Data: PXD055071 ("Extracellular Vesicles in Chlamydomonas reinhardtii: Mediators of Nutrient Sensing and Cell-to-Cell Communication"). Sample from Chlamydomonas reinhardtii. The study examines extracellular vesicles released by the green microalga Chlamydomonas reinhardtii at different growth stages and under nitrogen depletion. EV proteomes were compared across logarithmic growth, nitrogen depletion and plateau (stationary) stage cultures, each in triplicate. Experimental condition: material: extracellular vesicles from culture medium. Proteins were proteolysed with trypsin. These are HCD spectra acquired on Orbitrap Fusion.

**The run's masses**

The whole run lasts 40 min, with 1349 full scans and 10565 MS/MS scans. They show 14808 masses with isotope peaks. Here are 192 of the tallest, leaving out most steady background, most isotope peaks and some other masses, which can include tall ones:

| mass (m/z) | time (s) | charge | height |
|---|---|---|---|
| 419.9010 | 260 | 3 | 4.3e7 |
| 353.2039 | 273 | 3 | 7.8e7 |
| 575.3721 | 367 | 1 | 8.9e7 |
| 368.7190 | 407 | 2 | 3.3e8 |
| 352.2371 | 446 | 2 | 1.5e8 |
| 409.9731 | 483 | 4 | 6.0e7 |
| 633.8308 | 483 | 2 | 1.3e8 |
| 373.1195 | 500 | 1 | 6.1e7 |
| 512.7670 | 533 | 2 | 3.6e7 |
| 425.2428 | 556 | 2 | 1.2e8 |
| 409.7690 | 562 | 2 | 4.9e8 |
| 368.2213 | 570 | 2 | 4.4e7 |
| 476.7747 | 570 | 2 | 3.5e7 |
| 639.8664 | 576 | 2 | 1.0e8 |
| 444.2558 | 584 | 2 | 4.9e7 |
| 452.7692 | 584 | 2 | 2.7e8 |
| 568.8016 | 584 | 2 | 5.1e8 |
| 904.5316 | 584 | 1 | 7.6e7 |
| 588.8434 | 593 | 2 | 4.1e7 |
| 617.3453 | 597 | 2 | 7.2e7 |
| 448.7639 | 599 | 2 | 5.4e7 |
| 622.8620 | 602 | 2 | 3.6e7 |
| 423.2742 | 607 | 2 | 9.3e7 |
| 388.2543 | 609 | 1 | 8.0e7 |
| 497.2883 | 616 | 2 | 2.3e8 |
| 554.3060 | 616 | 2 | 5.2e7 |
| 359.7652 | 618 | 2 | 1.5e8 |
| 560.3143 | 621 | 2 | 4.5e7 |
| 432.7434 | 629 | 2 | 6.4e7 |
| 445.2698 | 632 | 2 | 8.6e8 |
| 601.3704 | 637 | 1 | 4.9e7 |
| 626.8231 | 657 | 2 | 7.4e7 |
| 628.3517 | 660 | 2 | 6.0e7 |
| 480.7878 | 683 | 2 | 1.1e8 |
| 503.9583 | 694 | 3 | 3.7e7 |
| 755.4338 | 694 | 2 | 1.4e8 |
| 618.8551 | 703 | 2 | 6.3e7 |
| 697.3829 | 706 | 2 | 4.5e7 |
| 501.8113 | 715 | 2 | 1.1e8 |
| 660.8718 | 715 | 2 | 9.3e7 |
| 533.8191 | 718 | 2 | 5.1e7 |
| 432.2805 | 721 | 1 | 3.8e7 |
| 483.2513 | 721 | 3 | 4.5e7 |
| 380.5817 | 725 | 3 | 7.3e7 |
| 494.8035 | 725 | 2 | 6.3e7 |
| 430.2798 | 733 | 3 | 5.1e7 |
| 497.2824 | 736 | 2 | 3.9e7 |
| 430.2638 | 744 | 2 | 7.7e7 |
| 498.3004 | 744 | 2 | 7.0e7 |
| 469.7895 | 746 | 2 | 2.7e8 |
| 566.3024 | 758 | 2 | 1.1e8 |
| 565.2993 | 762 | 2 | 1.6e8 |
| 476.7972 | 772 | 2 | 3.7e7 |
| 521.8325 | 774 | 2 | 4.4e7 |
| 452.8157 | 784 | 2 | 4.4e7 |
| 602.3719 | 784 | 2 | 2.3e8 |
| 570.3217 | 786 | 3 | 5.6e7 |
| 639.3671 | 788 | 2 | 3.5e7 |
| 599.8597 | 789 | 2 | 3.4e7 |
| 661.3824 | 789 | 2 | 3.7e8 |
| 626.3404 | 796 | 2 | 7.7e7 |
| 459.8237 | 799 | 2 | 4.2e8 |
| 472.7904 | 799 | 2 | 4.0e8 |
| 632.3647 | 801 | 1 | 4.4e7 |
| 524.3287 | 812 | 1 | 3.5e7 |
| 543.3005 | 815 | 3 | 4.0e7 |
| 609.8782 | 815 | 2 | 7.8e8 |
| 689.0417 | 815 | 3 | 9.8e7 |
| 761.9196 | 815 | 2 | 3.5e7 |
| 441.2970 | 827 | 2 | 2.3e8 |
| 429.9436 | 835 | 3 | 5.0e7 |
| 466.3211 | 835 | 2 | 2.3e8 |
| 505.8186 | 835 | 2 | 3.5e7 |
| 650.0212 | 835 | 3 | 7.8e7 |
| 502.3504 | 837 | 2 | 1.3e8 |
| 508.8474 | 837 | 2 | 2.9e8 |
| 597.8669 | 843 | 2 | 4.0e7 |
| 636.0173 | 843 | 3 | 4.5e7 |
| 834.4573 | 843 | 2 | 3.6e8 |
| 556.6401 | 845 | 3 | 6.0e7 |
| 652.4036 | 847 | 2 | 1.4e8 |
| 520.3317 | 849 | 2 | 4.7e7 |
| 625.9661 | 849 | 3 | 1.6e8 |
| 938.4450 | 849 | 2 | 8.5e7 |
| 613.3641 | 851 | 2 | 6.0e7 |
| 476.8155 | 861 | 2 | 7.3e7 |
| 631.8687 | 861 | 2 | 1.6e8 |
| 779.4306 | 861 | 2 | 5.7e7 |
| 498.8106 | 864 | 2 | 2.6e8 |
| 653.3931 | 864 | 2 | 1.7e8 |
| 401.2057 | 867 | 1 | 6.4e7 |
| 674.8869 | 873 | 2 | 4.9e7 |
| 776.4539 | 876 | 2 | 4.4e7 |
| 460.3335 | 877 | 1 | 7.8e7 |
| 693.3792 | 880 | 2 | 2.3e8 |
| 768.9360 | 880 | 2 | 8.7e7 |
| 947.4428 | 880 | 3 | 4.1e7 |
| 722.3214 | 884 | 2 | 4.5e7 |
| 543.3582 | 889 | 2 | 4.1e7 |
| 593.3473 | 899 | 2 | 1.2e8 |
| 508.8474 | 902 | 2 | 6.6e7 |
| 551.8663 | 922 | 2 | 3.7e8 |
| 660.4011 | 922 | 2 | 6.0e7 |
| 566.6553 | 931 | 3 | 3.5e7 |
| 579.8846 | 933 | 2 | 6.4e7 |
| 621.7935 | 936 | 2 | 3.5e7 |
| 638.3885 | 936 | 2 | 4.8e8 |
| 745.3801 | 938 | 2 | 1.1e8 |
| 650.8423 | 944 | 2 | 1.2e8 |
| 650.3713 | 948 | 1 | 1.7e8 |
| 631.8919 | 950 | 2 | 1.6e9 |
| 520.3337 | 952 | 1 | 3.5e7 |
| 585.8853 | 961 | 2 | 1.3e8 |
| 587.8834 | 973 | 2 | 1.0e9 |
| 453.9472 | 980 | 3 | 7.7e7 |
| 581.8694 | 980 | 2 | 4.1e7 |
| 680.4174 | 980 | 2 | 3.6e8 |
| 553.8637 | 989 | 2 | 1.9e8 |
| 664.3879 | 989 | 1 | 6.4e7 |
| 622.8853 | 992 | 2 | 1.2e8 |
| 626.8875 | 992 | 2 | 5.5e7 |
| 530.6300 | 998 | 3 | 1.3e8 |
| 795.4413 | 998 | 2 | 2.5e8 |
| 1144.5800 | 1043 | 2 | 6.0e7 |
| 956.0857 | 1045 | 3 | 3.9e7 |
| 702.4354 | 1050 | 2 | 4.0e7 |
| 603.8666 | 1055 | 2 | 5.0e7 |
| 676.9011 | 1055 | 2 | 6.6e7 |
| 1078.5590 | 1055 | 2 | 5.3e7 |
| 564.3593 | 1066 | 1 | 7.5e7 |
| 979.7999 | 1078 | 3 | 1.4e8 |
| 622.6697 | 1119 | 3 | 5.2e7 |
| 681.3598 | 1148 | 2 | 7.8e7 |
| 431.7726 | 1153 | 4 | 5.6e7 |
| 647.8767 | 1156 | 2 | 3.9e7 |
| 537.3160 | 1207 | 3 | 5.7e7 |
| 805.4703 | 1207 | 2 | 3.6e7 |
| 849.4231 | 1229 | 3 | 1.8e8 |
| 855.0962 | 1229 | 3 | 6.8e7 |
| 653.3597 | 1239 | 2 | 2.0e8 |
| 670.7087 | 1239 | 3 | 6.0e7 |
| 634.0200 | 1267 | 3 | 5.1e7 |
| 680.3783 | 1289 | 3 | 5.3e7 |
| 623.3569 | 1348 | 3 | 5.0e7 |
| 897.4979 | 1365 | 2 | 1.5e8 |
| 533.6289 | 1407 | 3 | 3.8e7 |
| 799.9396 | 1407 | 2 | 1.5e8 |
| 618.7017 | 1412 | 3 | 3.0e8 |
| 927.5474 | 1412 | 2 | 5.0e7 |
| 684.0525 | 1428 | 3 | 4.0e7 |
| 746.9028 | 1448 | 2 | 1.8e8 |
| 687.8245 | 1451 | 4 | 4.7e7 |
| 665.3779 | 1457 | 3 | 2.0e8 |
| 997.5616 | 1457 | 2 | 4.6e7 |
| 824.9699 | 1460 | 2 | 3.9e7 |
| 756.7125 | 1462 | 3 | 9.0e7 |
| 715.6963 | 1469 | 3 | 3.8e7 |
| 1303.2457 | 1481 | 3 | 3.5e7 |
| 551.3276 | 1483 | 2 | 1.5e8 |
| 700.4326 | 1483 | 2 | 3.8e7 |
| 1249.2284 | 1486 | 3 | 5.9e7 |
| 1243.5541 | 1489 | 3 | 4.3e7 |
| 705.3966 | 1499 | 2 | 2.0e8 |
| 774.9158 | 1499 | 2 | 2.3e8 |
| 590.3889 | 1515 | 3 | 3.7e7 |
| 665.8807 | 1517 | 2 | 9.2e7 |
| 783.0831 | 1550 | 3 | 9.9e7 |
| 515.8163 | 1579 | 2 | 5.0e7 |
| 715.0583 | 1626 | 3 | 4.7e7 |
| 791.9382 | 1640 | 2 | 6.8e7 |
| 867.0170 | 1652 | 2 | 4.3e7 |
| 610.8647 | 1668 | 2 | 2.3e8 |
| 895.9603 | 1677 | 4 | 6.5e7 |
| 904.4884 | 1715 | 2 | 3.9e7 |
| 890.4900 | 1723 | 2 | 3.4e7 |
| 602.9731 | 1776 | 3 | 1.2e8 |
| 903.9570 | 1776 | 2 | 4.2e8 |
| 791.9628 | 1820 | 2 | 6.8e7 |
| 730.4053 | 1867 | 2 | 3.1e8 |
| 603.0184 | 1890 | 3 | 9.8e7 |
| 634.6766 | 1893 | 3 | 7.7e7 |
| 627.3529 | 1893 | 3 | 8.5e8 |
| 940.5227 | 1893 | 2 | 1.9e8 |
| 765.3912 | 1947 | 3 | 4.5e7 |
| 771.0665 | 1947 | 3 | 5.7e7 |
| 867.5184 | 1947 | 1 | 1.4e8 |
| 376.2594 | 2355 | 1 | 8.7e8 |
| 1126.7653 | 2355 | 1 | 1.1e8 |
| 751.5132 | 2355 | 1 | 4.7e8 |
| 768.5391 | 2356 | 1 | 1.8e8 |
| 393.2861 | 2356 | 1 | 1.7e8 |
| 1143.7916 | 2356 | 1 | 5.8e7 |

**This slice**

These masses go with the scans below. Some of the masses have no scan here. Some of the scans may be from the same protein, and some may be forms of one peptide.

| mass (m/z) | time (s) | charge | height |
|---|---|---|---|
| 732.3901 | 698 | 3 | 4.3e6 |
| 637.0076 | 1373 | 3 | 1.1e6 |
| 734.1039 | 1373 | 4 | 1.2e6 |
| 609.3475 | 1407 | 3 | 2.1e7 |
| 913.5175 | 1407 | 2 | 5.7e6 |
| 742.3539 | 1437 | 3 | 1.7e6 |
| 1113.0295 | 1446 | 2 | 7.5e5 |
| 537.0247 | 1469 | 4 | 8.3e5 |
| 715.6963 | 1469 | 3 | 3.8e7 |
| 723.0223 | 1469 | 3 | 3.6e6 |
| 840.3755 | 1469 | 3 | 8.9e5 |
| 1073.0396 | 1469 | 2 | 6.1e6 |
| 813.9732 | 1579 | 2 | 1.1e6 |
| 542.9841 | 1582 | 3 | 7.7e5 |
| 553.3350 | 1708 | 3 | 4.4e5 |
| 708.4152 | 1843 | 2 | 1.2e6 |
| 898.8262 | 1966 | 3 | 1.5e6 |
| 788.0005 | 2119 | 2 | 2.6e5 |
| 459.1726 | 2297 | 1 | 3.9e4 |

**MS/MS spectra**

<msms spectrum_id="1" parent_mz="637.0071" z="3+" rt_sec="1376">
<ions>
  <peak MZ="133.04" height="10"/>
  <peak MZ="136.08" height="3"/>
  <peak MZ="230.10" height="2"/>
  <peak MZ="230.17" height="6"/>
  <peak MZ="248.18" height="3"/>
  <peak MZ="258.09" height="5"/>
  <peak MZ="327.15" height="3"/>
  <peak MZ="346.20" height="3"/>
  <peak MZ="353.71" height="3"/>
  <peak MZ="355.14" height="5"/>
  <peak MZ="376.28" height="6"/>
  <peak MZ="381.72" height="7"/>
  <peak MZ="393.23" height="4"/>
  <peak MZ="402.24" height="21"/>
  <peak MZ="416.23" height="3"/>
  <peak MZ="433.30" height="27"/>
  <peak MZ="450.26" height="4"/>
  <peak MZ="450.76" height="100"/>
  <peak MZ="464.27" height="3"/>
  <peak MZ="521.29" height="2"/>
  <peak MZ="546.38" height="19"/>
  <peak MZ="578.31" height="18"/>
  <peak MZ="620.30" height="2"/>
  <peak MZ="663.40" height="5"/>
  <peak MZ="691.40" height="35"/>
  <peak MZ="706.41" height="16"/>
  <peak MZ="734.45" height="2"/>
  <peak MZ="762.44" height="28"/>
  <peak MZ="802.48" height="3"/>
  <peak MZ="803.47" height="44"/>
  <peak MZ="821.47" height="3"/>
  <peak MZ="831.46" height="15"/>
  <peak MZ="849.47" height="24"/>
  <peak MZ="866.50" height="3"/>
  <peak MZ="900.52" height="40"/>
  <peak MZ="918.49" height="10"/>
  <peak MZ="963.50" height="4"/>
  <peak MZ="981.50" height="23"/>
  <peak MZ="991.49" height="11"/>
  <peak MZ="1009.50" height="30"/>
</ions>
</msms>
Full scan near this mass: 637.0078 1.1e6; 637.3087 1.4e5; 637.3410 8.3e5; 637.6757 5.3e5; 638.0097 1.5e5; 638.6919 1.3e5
Putative peptide: (tmt)-YAGGLASC(cam)PPC(cam)LGK(tmt) [99%]
From: Uncharacterized protein (CHLRE_07g321400v5, A0A2K3DJ22)
Peak labels:
Imm-C(cam) 133.04
Imm-Y 136.08
C(cam)P-CO internal 230.10
cleaved tag 230.17
C(cam)P internal 258.09
y4^2 353.71
C(cam)PP internal 355.14
y1 376.28
b1 393.23
y5^2 402.24
y2 433.30
y6^2 450.76
b2 464.27
b3 521.29
y3 546.38
b4 578.31
a5 663.40
b5 691.40
y4 706.41
b6 762.44
y5 803.47
a7 821.47
b7-H2O 831.46
b7 849.47
y6 900.52
a8 981.50
b8-H2O 991.49
b8 1009.50

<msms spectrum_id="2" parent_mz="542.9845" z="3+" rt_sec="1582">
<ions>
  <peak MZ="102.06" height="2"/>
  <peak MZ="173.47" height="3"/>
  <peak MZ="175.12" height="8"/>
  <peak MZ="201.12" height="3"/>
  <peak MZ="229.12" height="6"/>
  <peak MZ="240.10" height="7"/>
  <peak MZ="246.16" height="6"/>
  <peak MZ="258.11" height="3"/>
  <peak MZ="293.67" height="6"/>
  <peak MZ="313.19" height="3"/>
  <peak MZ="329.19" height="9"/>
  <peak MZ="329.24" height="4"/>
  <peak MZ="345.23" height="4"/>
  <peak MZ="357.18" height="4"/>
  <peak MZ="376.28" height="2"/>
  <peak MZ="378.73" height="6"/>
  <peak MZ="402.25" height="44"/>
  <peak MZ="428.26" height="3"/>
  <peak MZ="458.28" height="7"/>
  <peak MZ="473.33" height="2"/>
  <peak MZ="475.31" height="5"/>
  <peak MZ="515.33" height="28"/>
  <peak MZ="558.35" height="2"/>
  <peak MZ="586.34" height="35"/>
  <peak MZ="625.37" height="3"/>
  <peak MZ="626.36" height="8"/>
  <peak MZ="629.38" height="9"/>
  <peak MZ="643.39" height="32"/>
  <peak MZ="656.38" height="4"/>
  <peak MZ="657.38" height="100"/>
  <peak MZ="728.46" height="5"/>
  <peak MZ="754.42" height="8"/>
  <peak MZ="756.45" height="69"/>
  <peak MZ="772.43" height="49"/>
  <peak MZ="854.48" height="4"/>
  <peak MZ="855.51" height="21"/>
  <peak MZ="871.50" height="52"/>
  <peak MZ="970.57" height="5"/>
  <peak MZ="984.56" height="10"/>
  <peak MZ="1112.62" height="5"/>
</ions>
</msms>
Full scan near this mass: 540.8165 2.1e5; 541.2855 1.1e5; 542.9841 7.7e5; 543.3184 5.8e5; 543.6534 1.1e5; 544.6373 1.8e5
Putative peptide: (tmt)-VEQAVVEQLGVAR [99%]
From: RuBisCO large subunit-binding protein subunit alpha, chloroplastic (Q42694)
Peak labels:
Imm-E 102.06
y1 175.12
VE-CO internal 201.12
VE internal 229.12
EQ-H2O internal 240.10
y2 246.16
EQ internal 258.11
b1 329.24
y3 345.23
VEQ internal 357.18
y4 402.25
b2 458.28
y5 515.33
a3 558.35
b3 586.34
y6-NH3 626.36
a4 629.38
y6 643.39
b4 657.38
a5 728.46
y7-H2O 754.42
b5 756.45
y7 772.43
b6 855.51
y8 871.50
y9 970.57
b7 984.56
b8 1112.62

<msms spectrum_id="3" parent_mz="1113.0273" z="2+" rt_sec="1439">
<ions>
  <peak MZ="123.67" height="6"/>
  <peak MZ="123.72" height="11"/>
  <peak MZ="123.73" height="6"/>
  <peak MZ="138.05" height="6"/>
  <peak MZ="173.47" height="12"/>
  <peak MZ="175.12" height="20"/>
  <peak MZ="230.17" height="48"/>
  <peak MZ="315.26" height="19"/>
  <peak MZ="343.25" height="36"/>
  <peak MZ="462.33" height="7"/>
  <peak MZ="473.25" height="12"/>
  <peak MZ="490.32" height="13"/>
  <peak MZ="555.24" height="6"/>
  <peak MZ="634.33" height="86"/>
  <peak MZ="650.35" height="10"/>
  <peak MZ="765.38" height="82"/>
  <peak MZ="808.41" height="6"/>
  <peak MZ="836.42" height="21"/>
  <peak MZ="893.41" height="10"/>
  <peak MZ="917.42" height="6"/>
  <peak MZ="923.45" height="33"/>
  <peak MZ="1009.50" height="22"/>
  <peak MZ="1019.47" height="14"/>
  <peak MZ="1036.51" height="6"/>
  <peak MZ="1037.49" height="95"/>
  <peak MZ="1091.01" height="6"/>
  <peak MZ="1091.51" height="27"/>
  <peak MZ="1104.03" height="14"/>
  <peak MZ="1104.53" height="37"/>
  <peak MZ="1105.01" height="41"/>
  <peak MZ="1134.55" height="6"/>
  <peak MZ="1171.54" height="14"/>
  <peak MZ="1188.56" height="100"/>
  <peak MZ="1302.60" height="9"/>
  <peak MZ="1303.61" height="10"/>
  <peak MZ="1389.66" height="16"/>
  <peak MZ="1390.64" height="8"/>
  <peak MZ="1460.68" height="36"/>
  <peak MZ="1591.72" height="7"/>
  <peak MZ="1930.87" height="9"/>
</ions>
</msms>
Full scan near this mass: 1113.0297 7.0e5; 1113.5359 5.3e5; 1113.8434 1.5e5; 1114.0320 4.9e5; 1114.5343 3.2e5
Putative peptide: (tmt)-LFC(cam)DASNPPTSGDGSPAFR [99%]
From: Uncharacterized protein (CHLRE_01g001400v5, A8JD49)
Peak labels:
y1 175.12
cleaved tag 230.17
a1 315.26
b1 343.25
a2 462.33
y4-NH3 473.25
b2 490.32
PPTSGD internal 555.24
y6 634.33
b3 650.35
b4 765.38
b5 836.42
y9 893.41
b6 923.45
a7 1009.50
b7-H2O 1019.47
b7 1037.49
y11 1091.51
precursor-H2O^2 1104.03
b8 1134.55
y12-NH3 1171.54
y12 1188.56
y13 1302.60
y13 isotope 1303.61
y15 1460.68
b13 1591.72

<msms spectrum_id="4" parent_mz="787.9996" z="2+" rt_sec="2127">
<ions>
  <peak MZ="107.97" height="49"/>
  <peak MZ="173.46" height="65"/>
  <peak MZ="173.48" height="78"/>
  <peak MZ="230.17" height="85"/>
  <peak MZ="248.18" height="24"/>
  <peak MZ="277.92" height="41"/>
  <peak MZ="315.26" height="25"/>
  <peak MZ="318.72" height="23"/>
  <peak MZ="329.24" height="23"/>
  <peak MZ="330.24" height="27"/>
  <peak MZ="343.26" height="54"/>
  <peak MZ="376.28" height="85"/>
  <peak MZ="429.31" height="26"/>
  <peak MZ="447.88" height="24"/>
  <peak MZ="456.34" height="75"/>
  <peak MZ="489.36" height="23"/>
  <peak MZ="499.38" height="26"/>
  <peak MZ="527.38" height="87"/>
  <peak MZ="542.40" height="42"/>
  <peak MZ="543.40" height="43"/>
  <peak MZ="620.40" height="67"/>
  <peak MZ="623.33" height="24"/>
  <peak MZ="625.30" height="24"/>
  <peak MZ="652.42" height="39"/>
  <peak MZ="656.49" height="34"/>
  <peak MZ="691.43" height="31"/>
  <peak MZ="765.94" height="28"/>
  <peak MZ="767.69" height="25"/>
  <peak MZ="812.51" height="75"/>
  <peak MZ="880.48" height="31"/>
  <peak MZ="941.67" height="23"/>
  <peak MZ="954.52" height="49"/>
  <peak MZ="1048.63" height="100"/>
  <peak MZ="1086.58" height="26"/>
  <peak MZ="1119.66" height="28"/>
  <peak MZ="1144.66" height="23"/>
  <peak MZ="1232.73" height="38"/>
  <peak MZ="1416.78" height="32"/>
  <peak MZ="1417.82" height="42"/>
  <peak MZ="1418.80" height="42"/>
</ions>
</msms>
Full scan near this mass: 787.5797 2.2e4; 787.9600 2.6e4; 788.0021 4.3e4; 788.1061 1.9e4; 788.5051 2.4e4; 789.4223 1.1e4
Putative peptide: (tmt)-LLAPIADYIK(tmt) [99%]
From: Zeta-carotene desaturase (CHLRE_07g314150v5, A8I647)
Peak labels:
cleaved tag 230.17
a1 315.26
b1 343.26
y1 376.28
b2 456.34
y2 489.36
a3 499.38
b3 527.38
y3 652.42
y7 1048.63
y8 1119.66
y9 1232.73

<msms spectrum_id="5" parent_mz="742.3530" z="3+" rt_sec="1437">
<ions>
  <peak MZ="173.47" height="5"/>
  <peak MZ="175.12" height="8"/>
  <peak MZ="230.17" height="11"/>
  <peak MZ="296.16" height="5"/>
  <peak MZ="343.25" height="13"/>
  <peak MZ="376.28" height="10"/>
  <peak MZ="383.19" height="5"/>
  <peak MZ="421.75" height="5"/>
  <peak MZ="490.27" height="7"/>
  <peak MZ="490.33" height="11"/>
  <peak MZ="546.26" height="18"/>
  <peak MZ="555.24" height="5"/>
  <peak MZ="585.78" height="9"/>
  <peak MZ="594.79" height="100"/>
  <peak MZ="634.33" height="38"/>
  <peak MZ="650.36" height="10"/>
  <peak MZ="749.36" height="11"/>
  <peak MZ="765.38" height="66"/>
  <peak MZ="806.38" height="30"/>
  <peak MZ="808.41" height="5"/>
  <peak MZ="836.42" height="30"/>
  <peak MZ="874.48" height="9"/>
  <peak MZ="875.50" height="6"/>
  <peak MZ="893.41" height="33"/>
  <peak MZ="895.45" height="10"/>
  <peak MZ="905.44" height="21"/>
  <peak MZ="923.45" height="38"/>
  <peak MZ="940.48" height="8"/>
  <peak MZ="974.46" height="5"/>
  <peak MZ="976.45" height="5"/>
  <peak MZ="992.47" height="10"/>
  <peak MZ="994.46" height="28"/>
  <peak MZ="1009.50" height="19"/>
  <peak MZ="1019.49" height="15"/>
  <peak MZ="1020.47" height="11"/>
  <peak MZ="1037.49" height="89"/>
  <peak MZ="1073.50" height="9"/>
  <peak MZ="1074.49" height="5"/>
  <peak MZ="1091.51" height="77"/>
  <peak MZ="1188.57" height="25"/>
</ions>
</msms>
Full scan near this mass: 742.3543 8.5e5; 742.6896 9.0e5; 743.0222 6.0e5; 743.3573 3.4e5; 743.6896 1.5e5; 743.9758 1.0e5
The same neutral mass as scan 3, in a different charge state and at about the same time. The peaks in common include scan 3's b5, b6, b7, y1, y6, y9, y11 and y12.
Putative peptide: (tmt)-LFC(cam)DASNPPTSGDGSPAFR [99%]
From: Uncharacterized protein (CHLRE_01g001400v5, A8JD49)
Peak labels:
y1 175.12
cleaved tag 230.17
PPT internal 296.16
b1 343.25
PPTS internal 383.19
b2 490.33
y11^2 546.26
PPTSGD internal 555.24
y12-H2O^2 585.78
y12^2 594.79
y6 634.33
b3 650.36
y7 749.36
b4 765.38
y8 806.38
b5 836.42
y9 893.41
b6-H2O 905.44
b6 923.45
y10-H2O 976.45
y10 994.46
a7 1009.50
b7-H2O 1019.49
b7-NH3 1020.47
b7 1037.49
y11-H2O 1073.50
y11-NH3 1074.49
y11 1091.51
y12 1188.57

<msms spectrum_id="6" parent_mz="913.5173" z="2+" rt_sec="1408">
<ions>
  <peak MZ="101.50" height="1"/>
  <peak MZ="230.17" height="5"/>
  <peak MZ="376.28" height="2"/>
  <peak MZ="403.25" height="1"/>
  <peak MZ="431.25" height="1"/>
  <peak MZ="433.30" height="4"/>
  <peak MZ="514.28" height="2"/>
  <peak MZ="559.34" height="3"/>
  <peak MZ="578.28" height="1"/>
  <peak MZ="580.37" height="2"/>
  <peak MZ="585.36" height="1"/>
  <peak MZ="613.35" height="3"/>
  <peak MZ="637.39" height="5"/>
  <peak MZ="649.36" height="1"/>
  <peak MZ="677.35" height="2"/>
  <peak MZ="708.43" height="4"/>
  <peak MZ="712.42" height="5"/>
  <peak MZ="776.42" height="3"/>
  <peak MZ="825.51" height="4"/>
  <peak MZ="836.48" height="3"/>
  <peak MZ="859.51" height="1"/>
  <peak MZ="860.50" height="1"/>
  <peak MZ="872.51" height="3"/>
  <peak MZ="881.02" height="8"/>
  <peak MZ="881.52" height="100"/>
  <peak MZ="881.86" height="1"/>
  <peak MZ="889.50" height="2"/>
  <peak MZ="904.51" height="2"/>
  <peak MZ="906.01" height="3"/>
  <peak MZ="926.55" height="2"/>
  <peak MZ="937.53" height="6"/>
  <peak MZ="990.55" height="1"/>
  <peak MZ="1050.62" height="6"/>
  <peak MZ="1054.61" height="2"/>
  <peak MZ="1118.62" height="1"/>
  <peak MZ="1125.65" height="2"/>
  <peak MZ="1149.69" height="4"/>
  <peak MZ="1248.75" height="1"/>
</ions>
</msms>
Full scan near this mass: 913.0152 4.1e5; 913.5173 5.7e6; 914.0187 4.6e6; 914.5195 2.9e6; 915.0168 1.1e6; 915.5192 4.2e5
Putative peptide: (tmt)-GGSM(ox)VVLTQAGFGK(tmt) [99%]
From: Uncharacterized protein (CHLRE_07g321400v5, A0A2K3DJ22)
Peak labels:
cleaved tag 230.17
y1 376.28
a3 403.25
b3 431.25
y2 433.30
b4-CH4SO 514.28
b4 578.28
y3 580.37
b5-CH4SO 613.35
y4 637.39
a5 649.36
b5 677.35
y5 708.43
b6-CH4SO 712.42
b6 776.42
b7-CH4SO 825.51
y6 836.48
precursor-CH4SO^2 881.52
b7 889.50
precursor-H2O^2 904.51
b8-CH4SO 926.55
y7 937.53
b8 990.55
y8 1050.62
b9-CH4SO 1054.61
b10-CH4SO 1125.65
y9 1149.69
y10 1248.75

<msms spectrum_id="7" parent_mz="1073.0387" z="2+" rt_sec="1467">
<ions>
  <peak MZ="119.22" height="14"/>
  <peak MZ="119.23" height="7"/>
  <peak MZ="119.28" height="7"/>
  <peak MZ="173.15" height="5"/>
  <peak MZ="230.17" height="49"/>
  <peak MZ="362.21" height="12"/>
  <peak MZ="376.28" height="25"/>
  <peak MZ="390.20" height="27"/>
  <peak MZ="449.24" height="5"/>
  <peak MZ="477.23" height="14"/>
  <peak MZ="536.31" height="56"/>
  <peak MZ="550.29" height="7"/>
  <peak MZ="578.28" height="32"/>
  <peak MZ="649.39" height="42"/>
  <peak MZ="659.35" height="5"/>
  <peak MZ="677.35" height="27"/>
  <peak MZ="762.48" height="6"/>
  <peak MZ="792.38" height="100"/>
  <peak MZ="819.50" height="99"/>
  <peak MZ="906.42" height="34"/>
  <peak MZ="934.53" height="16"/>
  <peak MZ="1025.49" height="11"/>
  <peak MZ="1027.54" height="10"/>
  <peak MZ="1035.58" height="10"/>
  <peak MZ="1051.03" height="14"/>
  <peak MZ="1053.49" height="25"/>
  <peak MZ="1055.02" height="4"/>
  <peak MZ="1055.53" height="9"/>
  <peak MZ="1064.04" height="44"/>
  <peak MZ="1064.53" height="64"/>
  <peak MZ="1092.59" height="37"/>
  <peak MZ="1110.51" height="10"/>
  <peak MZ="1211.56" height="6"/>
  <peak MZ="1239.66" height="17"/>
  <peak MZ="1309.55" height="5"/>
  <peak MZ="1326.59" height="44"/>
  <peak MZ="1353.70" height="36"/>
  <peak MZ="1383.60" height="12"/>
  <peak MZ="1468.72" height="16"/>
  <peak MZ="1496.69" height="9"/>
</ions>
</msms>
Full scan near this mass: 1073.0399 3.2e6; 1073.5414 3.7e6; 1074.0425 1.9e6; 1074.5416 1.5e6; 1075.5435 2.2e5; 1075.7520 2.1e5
Putative peptide: (tmt)-C(cam)STVDNFGTDGIIC(cam)K(tmt) [99%]
From: Uncharacterized protein (CHLRE_07g321400v5, A0A2K3DJ22)
Peak labels:
cleaved tag 230.17
a1 362.21
y1 376.28
b1 390.20
a2 449.24
b2 477.23
y2 536.31
a3 550.29
b3 578.28
y3 649.39
b4-H2O 659.35
b4 677.35
y4 762.48
b5 792.38
y5 819.50
b6 906.42
y6 934.53
a7 1025.49
y7 1035.58
b7 1053.49
precursor-H2O^2 1064.04
precursor-NH3^2 1064.53
y8 1092.59
b8 1110.51
b9 1211.56
y9 1239.66
b10-NH3 1309.55
b10 1326.59
y10 1353.70
b11 1383.60
y11 1468.72
b12 1496.69

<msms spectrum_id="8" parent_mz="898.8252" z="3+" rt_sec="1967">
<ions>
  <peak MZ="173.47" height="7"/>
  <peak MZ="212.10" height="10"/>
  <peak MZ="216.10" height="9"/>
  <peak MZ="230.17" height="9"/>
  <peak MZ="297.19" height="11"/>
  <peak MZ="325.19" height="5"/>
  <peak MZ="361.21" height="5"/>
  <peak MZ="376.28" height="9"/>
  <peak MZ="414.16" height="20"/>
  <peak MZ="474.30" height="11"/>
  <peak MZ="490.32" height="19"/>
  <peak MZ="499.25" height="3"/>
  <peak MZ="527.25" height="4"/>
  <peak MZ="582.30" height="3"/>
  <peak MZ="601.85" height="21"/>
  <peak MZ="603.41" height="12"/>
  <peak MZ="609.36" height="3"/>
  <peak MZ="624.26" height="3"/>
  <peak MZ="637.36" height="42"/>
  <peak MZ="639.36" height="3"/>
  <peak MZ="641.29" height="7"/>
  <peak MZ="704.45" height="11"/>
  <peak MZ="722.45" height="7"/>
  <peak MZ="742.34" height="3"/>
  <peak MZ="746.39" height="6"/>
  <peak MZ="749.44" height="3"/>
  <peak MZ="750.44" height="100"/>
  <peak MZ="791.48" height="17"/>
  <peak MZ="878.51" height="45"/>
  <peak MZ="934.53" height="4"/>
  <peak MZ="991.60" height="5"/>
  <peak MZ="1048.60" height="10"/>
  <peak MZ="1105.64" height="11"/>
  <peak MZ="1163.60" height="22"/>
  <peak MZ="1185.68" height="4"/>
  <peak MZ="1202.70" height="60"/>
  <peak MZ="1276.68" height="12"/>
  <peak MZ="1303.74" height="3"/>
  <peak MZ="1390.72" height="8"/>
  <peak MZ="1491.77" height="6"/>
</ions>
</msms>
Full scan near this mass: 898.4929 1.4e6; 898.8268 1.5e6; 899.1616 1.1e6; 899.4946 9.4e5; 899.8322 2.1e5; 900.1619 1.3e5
Putative peptide: (tmt)-MLYIPSNDLNTPGGISSTLNK(tmt) isolated at M+1 [99%]
From: Uncharacterized protein (CHLRE_07g321400v5, A0A2K3DJ22)
Peak labels:
PGG internal 212.10
NT internal 216.10
cleaved tag 230.17
PGGI internal 325.19
b1 361.21
y1 376.28
PSND internal 414.16
b2 474.30
y2 490.32
PGGISS internal 499.25
PSNDL internal 527.25
y10^2 601.85
y3 603.41
a3 609.36
b3 637.36
PSNDLN internal 641.29
y4 704.45
a4 722.45
b4 750.44
y5 791.48
y6 878.51
b6 934.53
y7 991.60
y9 1105.64
b8 1163.60
y10 1202.70
b9 1276.68
y11 1303.74
b10 1390.72
b11 1491.77

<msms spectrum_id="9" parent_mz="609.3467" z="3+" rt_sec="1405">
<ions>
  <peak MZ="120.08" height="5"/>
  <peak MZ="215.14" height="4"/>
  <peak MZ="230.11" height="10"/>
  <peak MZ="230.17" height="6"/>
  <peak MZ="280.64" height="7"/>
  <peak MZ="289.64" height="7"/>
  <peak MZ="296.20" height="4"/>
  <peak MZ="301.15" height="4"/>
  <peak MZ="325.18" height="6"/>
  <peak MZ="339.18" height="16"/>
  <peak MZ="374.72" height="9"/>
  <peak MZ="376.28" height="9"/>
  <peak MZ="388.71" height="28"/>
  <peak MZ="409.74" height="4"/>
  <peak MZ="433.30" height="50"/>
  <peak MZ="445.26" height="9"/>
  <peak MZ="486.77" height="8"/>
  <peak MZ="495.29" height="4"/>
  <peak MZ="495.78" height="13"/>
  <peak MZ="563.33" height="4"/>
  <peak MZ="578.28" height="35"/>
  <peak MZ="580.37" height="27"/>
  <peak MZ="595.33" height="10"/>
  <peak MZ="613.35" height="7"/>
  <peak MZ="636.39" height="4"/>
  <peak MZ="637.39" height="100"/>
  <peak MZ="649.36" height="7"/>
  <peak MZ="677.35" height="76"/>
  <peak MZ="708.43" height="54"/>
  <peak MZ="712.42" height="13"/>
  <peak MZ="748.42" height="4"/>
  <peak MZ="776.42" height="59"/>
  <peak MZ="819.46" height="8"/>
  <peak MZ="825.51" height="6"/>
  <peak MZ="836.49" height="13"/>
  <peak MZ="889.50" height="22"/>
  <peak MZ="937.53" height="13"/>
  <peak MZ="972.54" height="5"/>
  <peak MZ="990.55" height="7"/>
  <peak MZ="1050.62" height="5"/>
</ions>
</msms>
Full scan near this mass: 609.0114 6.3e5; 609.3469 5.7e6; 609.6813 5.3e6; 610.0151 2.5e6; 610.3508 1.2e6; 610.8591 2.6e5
Same neutral mass as scan 6, at another charge and at about the same time. Recurring here: that scan's y1, y2, y3, y4, y5, y6, y7 and y8.
Putative peptide: (tmt)-GGSM(ox)VVLTQAGFGK(tmt) [99%]
From: Uncharacterized protein (CHLRE_07g321400v5, A0A2K3DJ22)
Peak labels:
Imm-F 120.08
LT internal 215.14
TQ internal 230.11
cleaved tag 230.17
TQA internal 301.15
y1 376.28
y2 433.30
b4 578.28
y3 580.37
b5-CH4SO 613.35
y4 637.39
a5 649.36
b5 677.35
y5 708.43
b6-CH4SO 712.42
a6 748.42
b6 776.42
y6-NH3 819.46
b7-CH4SO 825.51
y6 836.49
b7 889.50
y7 937.53
b8-H2O 972.54
b8 990.55
y8 1050.62

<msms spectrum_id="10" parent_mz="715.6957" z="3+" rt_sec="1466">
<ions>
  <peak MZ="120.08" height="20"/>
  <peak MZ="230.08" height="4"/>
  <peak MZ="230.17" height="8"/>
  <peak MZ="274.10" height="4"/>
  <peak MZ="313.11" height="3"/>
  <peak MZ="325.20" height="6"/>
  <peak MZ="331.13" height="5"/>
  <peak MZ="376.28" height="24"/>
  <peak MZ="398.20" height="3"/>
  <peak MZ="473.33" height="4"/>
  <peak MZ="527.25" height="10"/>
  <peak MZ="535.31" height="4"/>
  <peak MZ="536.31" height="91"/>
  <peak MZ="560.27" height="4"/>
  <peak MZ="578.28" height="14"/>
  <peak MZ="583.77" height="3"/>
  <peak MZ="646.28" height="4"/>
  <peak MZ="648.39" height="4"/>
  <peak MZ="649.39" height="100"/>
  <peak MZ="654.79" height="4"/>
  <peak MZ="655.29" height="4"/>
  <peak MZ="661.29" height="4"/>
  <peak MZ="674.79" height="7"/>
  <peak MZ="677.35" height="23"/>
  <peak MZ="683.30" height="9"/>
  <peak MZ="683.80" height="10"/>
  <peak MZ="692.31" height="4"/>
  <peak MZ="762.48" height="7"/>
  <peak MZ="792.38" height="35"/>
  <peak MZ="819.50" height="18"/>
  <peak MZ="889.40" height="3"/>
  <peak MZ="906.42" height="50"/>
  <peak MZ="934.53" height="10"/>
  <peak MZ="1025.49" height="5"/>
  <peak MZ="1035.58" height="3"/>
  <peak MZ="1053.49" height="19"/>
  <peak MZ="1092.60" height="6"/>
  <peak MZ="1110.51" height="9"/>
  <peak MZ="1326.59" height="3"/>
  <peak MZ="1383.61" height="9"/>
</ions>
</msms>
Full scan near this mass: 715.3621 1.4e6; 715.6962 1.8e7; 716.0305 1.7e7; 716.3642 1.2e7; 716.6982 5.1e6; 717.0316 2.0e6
Same neutral mass as scan 7, at another charge and at about the same time. Shared peaks include that scan's y1, y2, y3, y4, y5, y6, y7 and y8.
Putative peptide: (tmt)-C(cam)STVDNFGTDGIIC(cam)K(tmt) [99%]
From: Uncharacterized protein (CHLRE_07g321400v5, A0A2K3DJ22)
Peak labels:
Imm-F 120.08
DN internal 230.08
cleaved tag 230.17
y3^2 325.20
GTDG internal 331.13
y1 376.28
y2 536.31
b3-H2O 560.27
b3 578.28
y3 649.39
b4 677.35
y4 762.48
b5 792.38
y5 819.50
b6-NH3 889.40
b6 906.42
y6 934.53
a7 1025.49
y7 1035.58
b7 1053.49
y8 1092.60
b8 1110.51
b10 1326.59
b11 1383.61

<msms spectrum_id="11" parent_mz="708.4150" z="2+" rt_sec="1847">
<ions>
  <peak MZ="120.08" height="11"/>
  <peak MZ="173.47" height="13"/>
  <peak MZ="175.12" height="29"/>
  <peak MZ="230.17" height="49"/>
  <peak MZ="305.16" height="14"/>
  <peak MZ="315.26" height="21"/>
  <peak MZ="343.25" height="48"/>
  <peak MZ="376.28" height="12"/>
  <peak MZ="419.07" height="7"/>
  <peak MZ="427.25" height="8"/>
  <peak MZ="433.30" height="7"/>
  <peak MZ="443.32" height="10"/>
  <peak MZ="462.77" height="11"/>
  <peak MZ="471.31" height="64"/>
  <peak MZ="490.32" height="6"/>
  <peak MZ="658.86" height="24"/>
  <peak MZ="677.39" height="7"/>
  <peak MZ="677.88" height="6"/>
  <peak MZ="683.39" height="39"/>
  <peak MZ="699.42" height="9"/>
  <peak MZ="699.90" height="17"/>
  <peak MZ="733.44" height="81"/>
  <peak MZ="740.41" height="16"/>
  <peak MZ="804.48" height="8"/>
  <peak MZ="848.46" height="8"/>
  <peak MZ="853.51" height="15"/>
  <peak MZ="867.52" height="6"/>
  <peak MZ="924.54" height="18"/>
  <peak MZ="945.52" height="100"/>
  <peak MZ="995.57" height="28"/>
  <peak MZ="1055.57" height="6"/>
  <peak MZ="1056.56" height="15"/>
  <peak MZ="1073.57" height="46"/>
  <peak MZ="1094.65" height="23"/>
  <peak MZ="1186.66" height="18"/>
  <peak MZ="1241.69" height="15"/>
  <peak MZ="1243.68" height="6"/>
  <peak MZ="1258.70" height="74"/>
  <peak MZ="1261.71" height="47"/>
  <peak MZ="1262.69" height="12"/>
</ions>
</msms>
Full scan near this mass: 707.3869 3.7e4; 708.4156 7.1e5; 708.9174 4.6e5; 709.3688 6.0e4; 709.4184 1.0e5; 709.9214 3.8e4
Putative peptide: (tmt)-LQPDGLAAVFR [99%]
From: Uncharacterized protein (CHLRE_01g012350v5, A0A2K3E5I9)
Peak labels:
Imm-F 120.08
y1 175.12
cleaved tag 230.17
y2-NH3 305.16
a1 315.26
b1 343.25
a2 443.32
b2 471.31
b4 683.39
precursor-NH3^2 699.90
y7 733.44
b5 740.41
y8 848.46
b6 853.51
b7 924.54
y9 945.52
b8 995.57
y10-H2O 1055.57
y10-NH3 1056.56
y10 1073.57
b9 1094.65

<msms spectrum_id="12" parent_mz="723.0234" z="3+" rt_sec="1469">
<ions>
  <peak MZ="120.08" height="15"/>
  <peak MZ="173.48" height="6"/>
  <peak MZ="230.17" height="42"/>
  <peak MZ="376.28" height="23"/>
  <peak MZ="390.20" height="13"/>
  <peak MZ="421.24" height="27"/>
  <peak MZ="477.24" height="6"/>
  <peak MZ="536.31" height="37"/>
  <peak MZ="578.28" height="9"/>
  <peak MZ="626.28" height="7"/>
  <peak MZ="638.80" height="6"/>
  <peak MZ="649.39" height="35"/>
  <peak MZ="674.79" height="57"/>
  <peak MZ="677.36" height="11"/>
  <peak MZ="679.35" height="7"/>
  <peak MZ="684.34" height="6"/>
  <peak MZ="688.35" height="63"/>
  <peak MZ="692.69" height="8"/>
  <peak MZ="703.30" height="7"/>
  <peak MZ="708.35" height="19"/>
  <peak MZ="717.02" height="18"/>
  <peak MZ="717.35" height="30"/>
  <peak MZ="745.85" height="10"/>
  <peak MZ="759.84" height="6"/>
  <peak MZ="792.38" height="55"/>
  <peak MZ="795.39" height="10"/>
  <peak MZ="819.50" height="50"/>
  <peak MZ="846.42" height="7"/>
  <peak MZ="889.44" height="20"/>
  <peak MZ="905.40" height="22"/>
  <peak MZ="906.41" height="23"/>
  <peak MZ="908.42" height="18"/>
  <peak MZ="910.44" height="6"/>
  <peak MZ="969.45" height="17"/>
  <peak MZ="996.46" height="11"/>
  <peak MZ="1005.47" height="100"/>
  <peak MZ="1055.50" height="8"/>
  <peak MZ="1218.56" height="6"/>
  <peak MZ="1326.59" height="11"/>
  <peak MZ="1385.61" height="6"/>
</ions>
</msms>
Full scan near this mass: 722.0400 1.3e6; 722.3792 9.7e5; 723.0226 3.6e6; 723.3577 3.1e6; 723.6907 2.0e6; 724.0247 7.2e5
Relative to scan 10, the neutral mass is about 21.98 Da heavier. The peaks in common include scan 10's b3, b4, b5, b6, y1, y2, y3 and y5.
Putative peptide: (tmt)-C(cam)STVDNFGTDGIIC(cam)K(tmt) with a sodium ion in place of a proton (+21.982 Da); the site is not settled [90%]
From: Uncharacterized protein (CHLRE_07g321400v5, A0A2K3DJ22)
Peak labels:
Imm-F 120.08
cleaved tag 230.17
y1 376.28
b1 390.20
b2 477.24
y2 536.31
b3 578.28
y3 649.39
b4 677.36
y10-H2O^2 679.35
y10^2 688.35
precursor-H2O^3 717.02
precursor-NH3^3 717.35
b5 792.38
y12^2 795.39
y5 819.50
y14^2 889.44
b6 906.41

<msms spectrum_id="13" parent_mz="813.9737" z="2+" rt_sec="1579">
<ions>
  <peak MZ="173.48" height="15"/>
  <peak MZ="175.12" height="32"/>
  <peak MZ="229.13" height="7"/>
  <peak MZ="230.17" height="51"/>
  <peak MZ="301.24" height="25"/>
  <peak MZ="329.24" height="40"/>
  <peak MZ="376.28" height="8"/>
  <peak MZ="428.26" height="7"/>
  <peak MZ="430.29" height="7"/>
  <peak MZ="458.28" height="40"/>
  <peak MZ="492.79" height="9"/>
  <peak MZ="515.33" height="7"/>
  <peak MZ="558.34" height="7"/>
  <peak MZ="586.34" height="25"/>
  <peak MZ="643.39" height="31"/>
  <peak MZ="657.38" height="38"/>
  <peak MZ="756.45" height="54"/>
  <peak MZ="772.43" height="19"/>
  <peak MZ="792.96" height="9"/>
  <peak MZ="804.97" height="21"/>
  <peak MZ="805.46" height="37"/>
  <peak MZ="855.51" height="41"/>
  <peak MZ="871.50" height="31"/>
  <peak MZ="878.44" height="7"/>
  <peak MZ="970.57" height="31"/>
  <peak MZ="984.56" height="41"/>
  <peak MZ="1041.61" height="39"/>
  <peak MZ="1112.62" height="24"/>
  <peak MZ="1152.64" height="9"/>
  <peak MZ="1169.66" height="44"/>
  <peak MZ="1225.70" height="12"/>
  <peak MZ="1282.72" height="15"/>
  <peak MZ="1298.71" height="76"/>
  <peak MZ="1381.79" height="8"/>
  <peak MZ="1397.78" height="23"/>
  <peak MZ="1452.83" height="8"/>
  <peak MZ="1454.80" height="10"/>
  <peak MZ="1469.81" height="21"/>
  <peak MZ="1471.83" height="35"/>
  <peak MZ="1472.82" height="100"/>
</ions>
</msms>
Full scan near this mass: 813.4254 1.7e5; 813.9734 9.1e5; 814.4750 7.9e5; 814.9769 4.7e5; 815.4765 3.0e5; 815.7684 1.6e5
Same neutral mass as scan 2, at another charge and at about the same time. The peaks in common include scan 2's b7, b8, y1, y5, y6, y7, y8 and y9.
Putative peptide: (tmt)-VEQAVVEQLGVAR [99%]
From: RuBisCO large subunit-binding protein subunit alpha, chloroplastic (Q42694)
Peak labels:
y1 175.12
y2-NH3 229.13
cleaved tag 230.17
a1 301.24
b1 329.24
a2 430.29
b2 458.28
y5 515.33
a3 558.34
b3 586.34
y6 643.39
b4 657.38
b5 756.45
y7 772.43
precursor-H2O^2 804.97
precursor-NH3^2 805.46
b6 855.51
y8 871.50
y9 970.57
b7 984.56
y10 1041.61
b8 1112.62
y11-NH3 1152.64
y11 1169.66
b9 1225.70
b10 1282.72
y12 1298.71
b11 1381.79
b12 1452.83

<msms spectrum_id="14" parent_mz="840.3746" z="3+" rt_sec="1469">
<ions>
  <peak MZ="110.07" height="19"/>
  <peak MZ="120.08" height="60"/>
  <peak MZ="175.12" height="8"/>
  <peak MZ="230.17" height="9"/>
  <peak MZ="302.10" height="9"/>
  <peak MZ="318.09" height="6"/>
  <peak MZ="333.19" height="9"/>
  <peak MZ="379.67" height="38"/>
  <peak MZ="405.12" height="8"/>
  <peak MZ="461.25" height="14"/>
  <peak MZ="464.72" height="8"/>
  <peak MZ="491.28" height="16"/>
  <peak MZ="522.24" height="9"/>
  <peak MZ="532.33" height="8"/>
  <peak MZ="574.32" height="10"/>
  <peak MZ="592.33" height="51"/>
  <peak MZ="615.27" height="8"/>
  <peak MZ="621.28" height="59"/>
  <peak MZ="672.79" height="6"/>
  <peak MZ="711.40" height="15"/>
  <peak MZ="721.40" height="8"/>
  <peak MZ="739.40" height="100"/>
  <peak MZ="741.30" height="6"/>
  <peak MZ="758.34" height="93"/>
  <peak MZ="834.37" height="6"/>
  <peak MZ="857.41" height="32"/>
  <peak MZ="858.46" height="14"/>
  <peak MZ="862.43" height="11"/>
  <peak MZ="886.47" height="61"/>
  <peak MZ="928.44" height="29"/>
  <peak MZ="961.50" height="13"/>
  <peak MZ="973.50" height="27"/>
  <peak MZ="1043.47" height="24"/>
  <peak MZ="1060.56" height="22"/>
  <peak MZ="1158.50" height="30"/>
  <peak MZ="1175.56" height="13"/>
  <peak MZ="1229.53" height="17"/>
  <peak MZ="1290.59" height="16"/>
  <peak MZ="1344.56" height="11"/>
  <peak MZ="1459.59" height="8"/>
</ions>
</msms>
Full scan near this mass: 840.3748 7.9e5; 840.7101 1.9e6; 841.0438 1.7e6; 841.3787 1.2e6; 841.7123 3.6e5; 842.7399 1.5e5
Putative peptide: (tmt)-GGFTFFSSDDADDAVHC(cam)QGTR [99%]
From: Uncharacterized protein (CHLRE_07g321400v5, A0A2K3DJ22)
Peak labels:
Imm-H 110.07
Imm-F 120.08
y1 175.12
cleaved tag 230.17
DDA internal 302.10
SDD internal 318.09
y3 333.19
y6^2 379.67
SSDD internal 405.12
y4 461.25
y8^2 464.72
b3 491.28
y9^2 522.24
b4-H2O 574.32
b4 592.33
y11^2 615.27
y5 621.28
y12^2 672.79
a5 711.40
b5 739.40
y6 758.34
precursor-H2O^3 834.37
y7 857.41
b6 886.47
y8 928.44
b7 973.50
y9 1043.47
y10 1158.50
b9 1175.56
y11 1229.53
b10 1290.59
y12 1344.56
y13 1459.59

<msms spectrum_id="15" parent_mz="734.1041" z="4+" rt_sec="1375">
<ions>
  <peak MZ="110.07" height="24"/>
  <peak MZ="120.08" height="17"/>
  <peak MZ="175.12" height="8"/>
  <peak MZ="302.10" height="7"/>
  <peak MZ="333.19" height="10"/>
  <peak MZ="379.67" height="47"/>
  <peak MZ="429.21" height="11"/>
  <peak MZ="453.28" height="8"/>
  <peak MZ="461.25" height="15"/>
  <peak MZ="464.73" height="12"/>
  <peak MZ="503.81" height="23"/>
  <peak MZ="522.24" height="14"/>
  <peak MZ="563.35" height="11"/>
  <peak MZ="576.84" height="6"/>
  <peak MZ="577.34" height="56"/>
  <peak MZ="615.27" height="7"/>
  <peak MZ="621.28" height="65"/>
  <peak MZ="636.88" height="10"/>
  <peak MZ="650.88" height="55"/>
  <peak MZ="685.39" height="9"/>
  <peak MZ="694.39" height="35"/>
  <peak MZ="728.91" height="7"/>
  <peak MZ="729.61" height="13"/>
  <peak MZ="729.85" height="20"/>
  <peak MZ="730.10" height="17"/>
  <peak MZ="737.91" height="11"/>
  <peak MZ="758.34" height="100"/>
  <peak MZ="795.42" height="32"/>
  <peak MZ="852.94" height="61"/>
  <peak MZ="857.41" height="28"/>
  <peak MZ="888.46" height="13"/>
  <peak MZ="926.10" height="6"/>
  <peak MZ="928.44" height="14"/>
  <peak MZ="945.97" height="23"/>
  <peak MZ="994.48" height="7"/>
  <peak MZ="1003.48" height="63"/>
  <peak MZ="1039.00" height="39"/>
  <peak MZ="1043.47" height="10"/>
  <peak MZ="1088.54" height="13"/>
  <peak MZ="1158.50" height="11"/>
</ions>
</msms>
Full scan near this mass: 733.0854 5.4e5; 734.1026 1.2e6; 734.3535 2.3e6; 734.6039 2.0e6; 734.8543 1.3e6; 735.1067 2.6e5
Compared with scan 14, this peptide measures about 414.29 Da heavier. Shared peaks include scan 14's y6^2, y7, y8, y8^2, y9, y9^2, y10 and y11^2.
Putative peptide: (tmt)-GK(tmt)GGFTFFSSDDADDAVHC(cam)QGTR [99%]
From: Uncharacterized protein (CHLRE_07g321400v5, A0A2K3DJ22)
Peak labels:
Imm-H 110.07
Imm-F 120.08
y1 175.12
DDA internal 302.10
y3 333.19
y6^2 379.67
y7^2 429.21
b5^2 453.28
y4 461.25
y8^2 464.73
b6^2 503.81
y9^2 522.24
b7^2 577.34
y11^2 615.27
y5 621.28
b8^2 650.88
b9-H2O^2 685.39
b9^2 694.39
b10-H2O^2 728.91
precursor-H2O^4 729.61
precursor-NH3^4 729.85
precursor-NH3^4 isotope 730.10
b10^2 737.91
y6 758.34
b11^2 795.42
b12^2 852.94
y7 857.41
b13^2 888.46
y8 928.44
b14^2 945.97
b15-H2O^2 994.48
b15^2 1003.48
b16^2 1039.00
y9 1043.47
b17^2 1088.54
y10 1158.50

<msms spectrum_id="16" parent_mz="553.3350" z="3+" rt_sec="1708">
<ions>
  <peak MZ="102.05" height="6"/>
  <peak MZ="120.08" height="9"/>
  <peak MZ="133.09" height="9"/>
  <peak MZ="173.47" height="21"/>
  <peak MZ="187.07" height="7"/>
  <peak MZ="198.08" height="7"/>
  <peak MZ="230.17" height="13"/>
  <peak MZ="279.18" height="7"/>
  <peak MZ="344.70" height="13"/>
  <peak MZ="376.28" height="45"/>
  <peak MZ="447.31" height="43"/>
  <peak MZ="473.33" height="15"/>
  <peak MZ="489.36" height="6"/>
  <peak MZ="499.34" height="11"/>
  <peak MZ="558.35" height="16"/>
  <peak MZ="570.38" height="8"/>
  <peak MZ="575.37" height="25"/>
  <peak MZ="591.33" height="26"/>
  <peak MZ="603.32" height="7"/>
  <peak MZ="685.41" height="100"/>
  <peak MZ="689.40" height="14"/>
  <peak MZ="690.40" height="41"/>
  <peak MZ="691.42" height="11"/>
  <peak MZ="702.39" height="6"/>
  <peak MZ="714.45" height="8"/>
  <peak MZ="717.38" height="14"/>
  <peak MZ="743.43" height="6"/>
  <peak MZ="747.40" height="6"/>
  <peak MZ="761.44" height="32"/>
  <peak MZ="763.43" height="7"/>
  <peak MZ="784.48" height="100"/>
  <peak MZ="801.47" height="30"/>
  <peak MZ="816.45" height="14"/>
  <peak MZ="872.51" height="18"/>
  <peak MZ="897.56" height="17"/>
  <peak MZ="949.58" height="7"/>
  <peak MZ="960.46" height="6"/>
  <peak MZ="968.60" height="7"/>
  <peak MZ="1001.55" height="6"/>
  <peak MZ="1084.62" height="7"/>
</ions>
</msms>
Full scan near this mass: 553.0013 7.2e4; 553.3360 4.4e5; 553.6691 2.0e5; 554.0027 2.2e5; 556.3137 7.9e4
Putative peptide: (tmt)-GLVADVIADQAK(tmt) [99%]
From: Uncharacterized protein (CHLRE_01g012350v5, A0A2K3E5I9)
Peak labels:
AD internal 187.07
cleaved tag 230.17
y1 376.28
y2 447.31
b3 499.34
y3-NH3 558.35
b4 570.38
y3 575.37
b5 685.41
y4 690.40
y5-H2O 743.43
y5 761.44
b6 784.48
b7 897.56
b8 968.60

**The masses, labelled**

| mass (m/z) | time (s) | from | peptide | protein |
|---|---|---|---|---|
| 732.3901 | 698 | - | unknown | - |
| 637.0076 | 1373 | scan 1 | (tmt)-YAGGLASC(cam)PPC(cam)LGK(tmt) | Uncharacterized protein (A0A2K3DJ22) |
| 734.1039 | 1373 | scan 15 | (tmt)-GK(tmt)GGFTFFSSDDADDAVHC(cam)QGTR | Uncharacterized protein (A0A2K3DJ22) |
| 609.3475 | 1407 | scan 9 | (tmt)-GGSM(ox)VVLTQAGFGK(tmt) | Uncharacterized protein (A0A2K3DJ22) |
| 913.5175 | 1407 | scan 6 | (tmt)-GGSM(ox)VVLTQAGFGK(tmt) | Uncharacterized protein (A0A2K3DJ22) |
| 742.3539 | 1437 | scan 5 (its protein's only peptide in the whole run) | (tmt)-LFC(cam)DASNPPTSGDGSPAFR | Uncharacterized protein (A8JD49) (rests on one peptide) |
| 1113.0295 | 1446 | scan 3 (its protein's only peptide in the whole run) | (tmt)-LFC(cam)DASNPPTSGDGSPAFR | Uncharacterized protein (A8JD49) (rests on one peptide) |
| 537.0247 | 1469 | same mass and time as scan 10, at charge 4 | (tmt)-C(cam)STVDNFGTDGIIC(cam)K(tmt) | Uncharacterized protein (A0A2K3DJ22) |
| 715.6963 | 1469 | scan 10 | (tmt)-C(cam)STVDNFGTDGIIC(cam)K(tmt) | Uncharacterized protein (A0A2K3DJ22) |
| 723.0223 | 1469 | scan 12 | (tmt)-C(cam)STVDNFGTDGIIC(cam)K(tmt) with a sodium ion in place of a proton (+21.982 Da); the site is not settled | Uncharacterized protein (A0A2K3DJ22) |
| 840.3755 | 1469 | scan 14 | (tmt)-GGFTFFSSDDADDAVHC(cam)QGTR | Uncharacterized protein (A0A2K3DJ22) |
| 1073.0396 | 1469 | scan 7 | (tmt)-C(cam)STVDNFGTDGIIC(cam)K(tmt) | Uncharacterized protein (A0A2K3DJ22) |
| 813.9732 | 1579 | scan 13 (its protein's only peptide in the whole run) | (tmt)-VEQAVVEQLGVAR | RuBisCO large subunit-binding protein subunit alpha, chloroplastic (Q42694) (rests on one peptide) |
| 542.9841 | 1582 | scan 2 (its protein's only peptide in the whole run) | (tmt)-VEQAVVEQLGVAR | RuBisCO large subunit-binding protein subunit alpha, chloroplastic (Q42694) (rests on one peptide) |
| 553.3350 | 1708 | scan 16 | (tmt)-GLVADVIADQAK(tmt) | Uncharacterized protein (A0A2K3E5I9) |
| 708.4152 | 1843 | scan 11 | (tmt)-LQPDGLAAVFR | Uncharacterized protein (A0A2K3E5I9) |
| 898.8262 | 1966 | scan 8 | (tmt)-MLYIPSNDLNTPGGISSTLNK(tmt) isolated at M+1 | Uncharacterized protein (A0A2K3DJ22) |
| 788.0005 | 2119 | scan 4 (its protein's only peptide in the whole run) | (tmt)-LLAPIADYIK(tmt) | Zeta-carotene desaturase (A8I647) (rests on one peptide) |
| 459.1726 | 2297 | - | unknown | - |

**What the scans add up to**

- Scans 1, 6, 7, 8, 9, 10, 12, 14 and 15: 6 peptides of Uncharacterized protein (CHLRE_07g321400v5, A0A2K3DJ22). These scans cover residues 115-137, 209-229, 246-259 and 429-457 of its 1914 residues.
- Scans 11 and 16: 2 peptides of Uncharacterized protein (CHLRE_01g012350v5, A0A2K3E5I9). These scans cover residues 40-51 and 1167-1177 of its 1513 residues.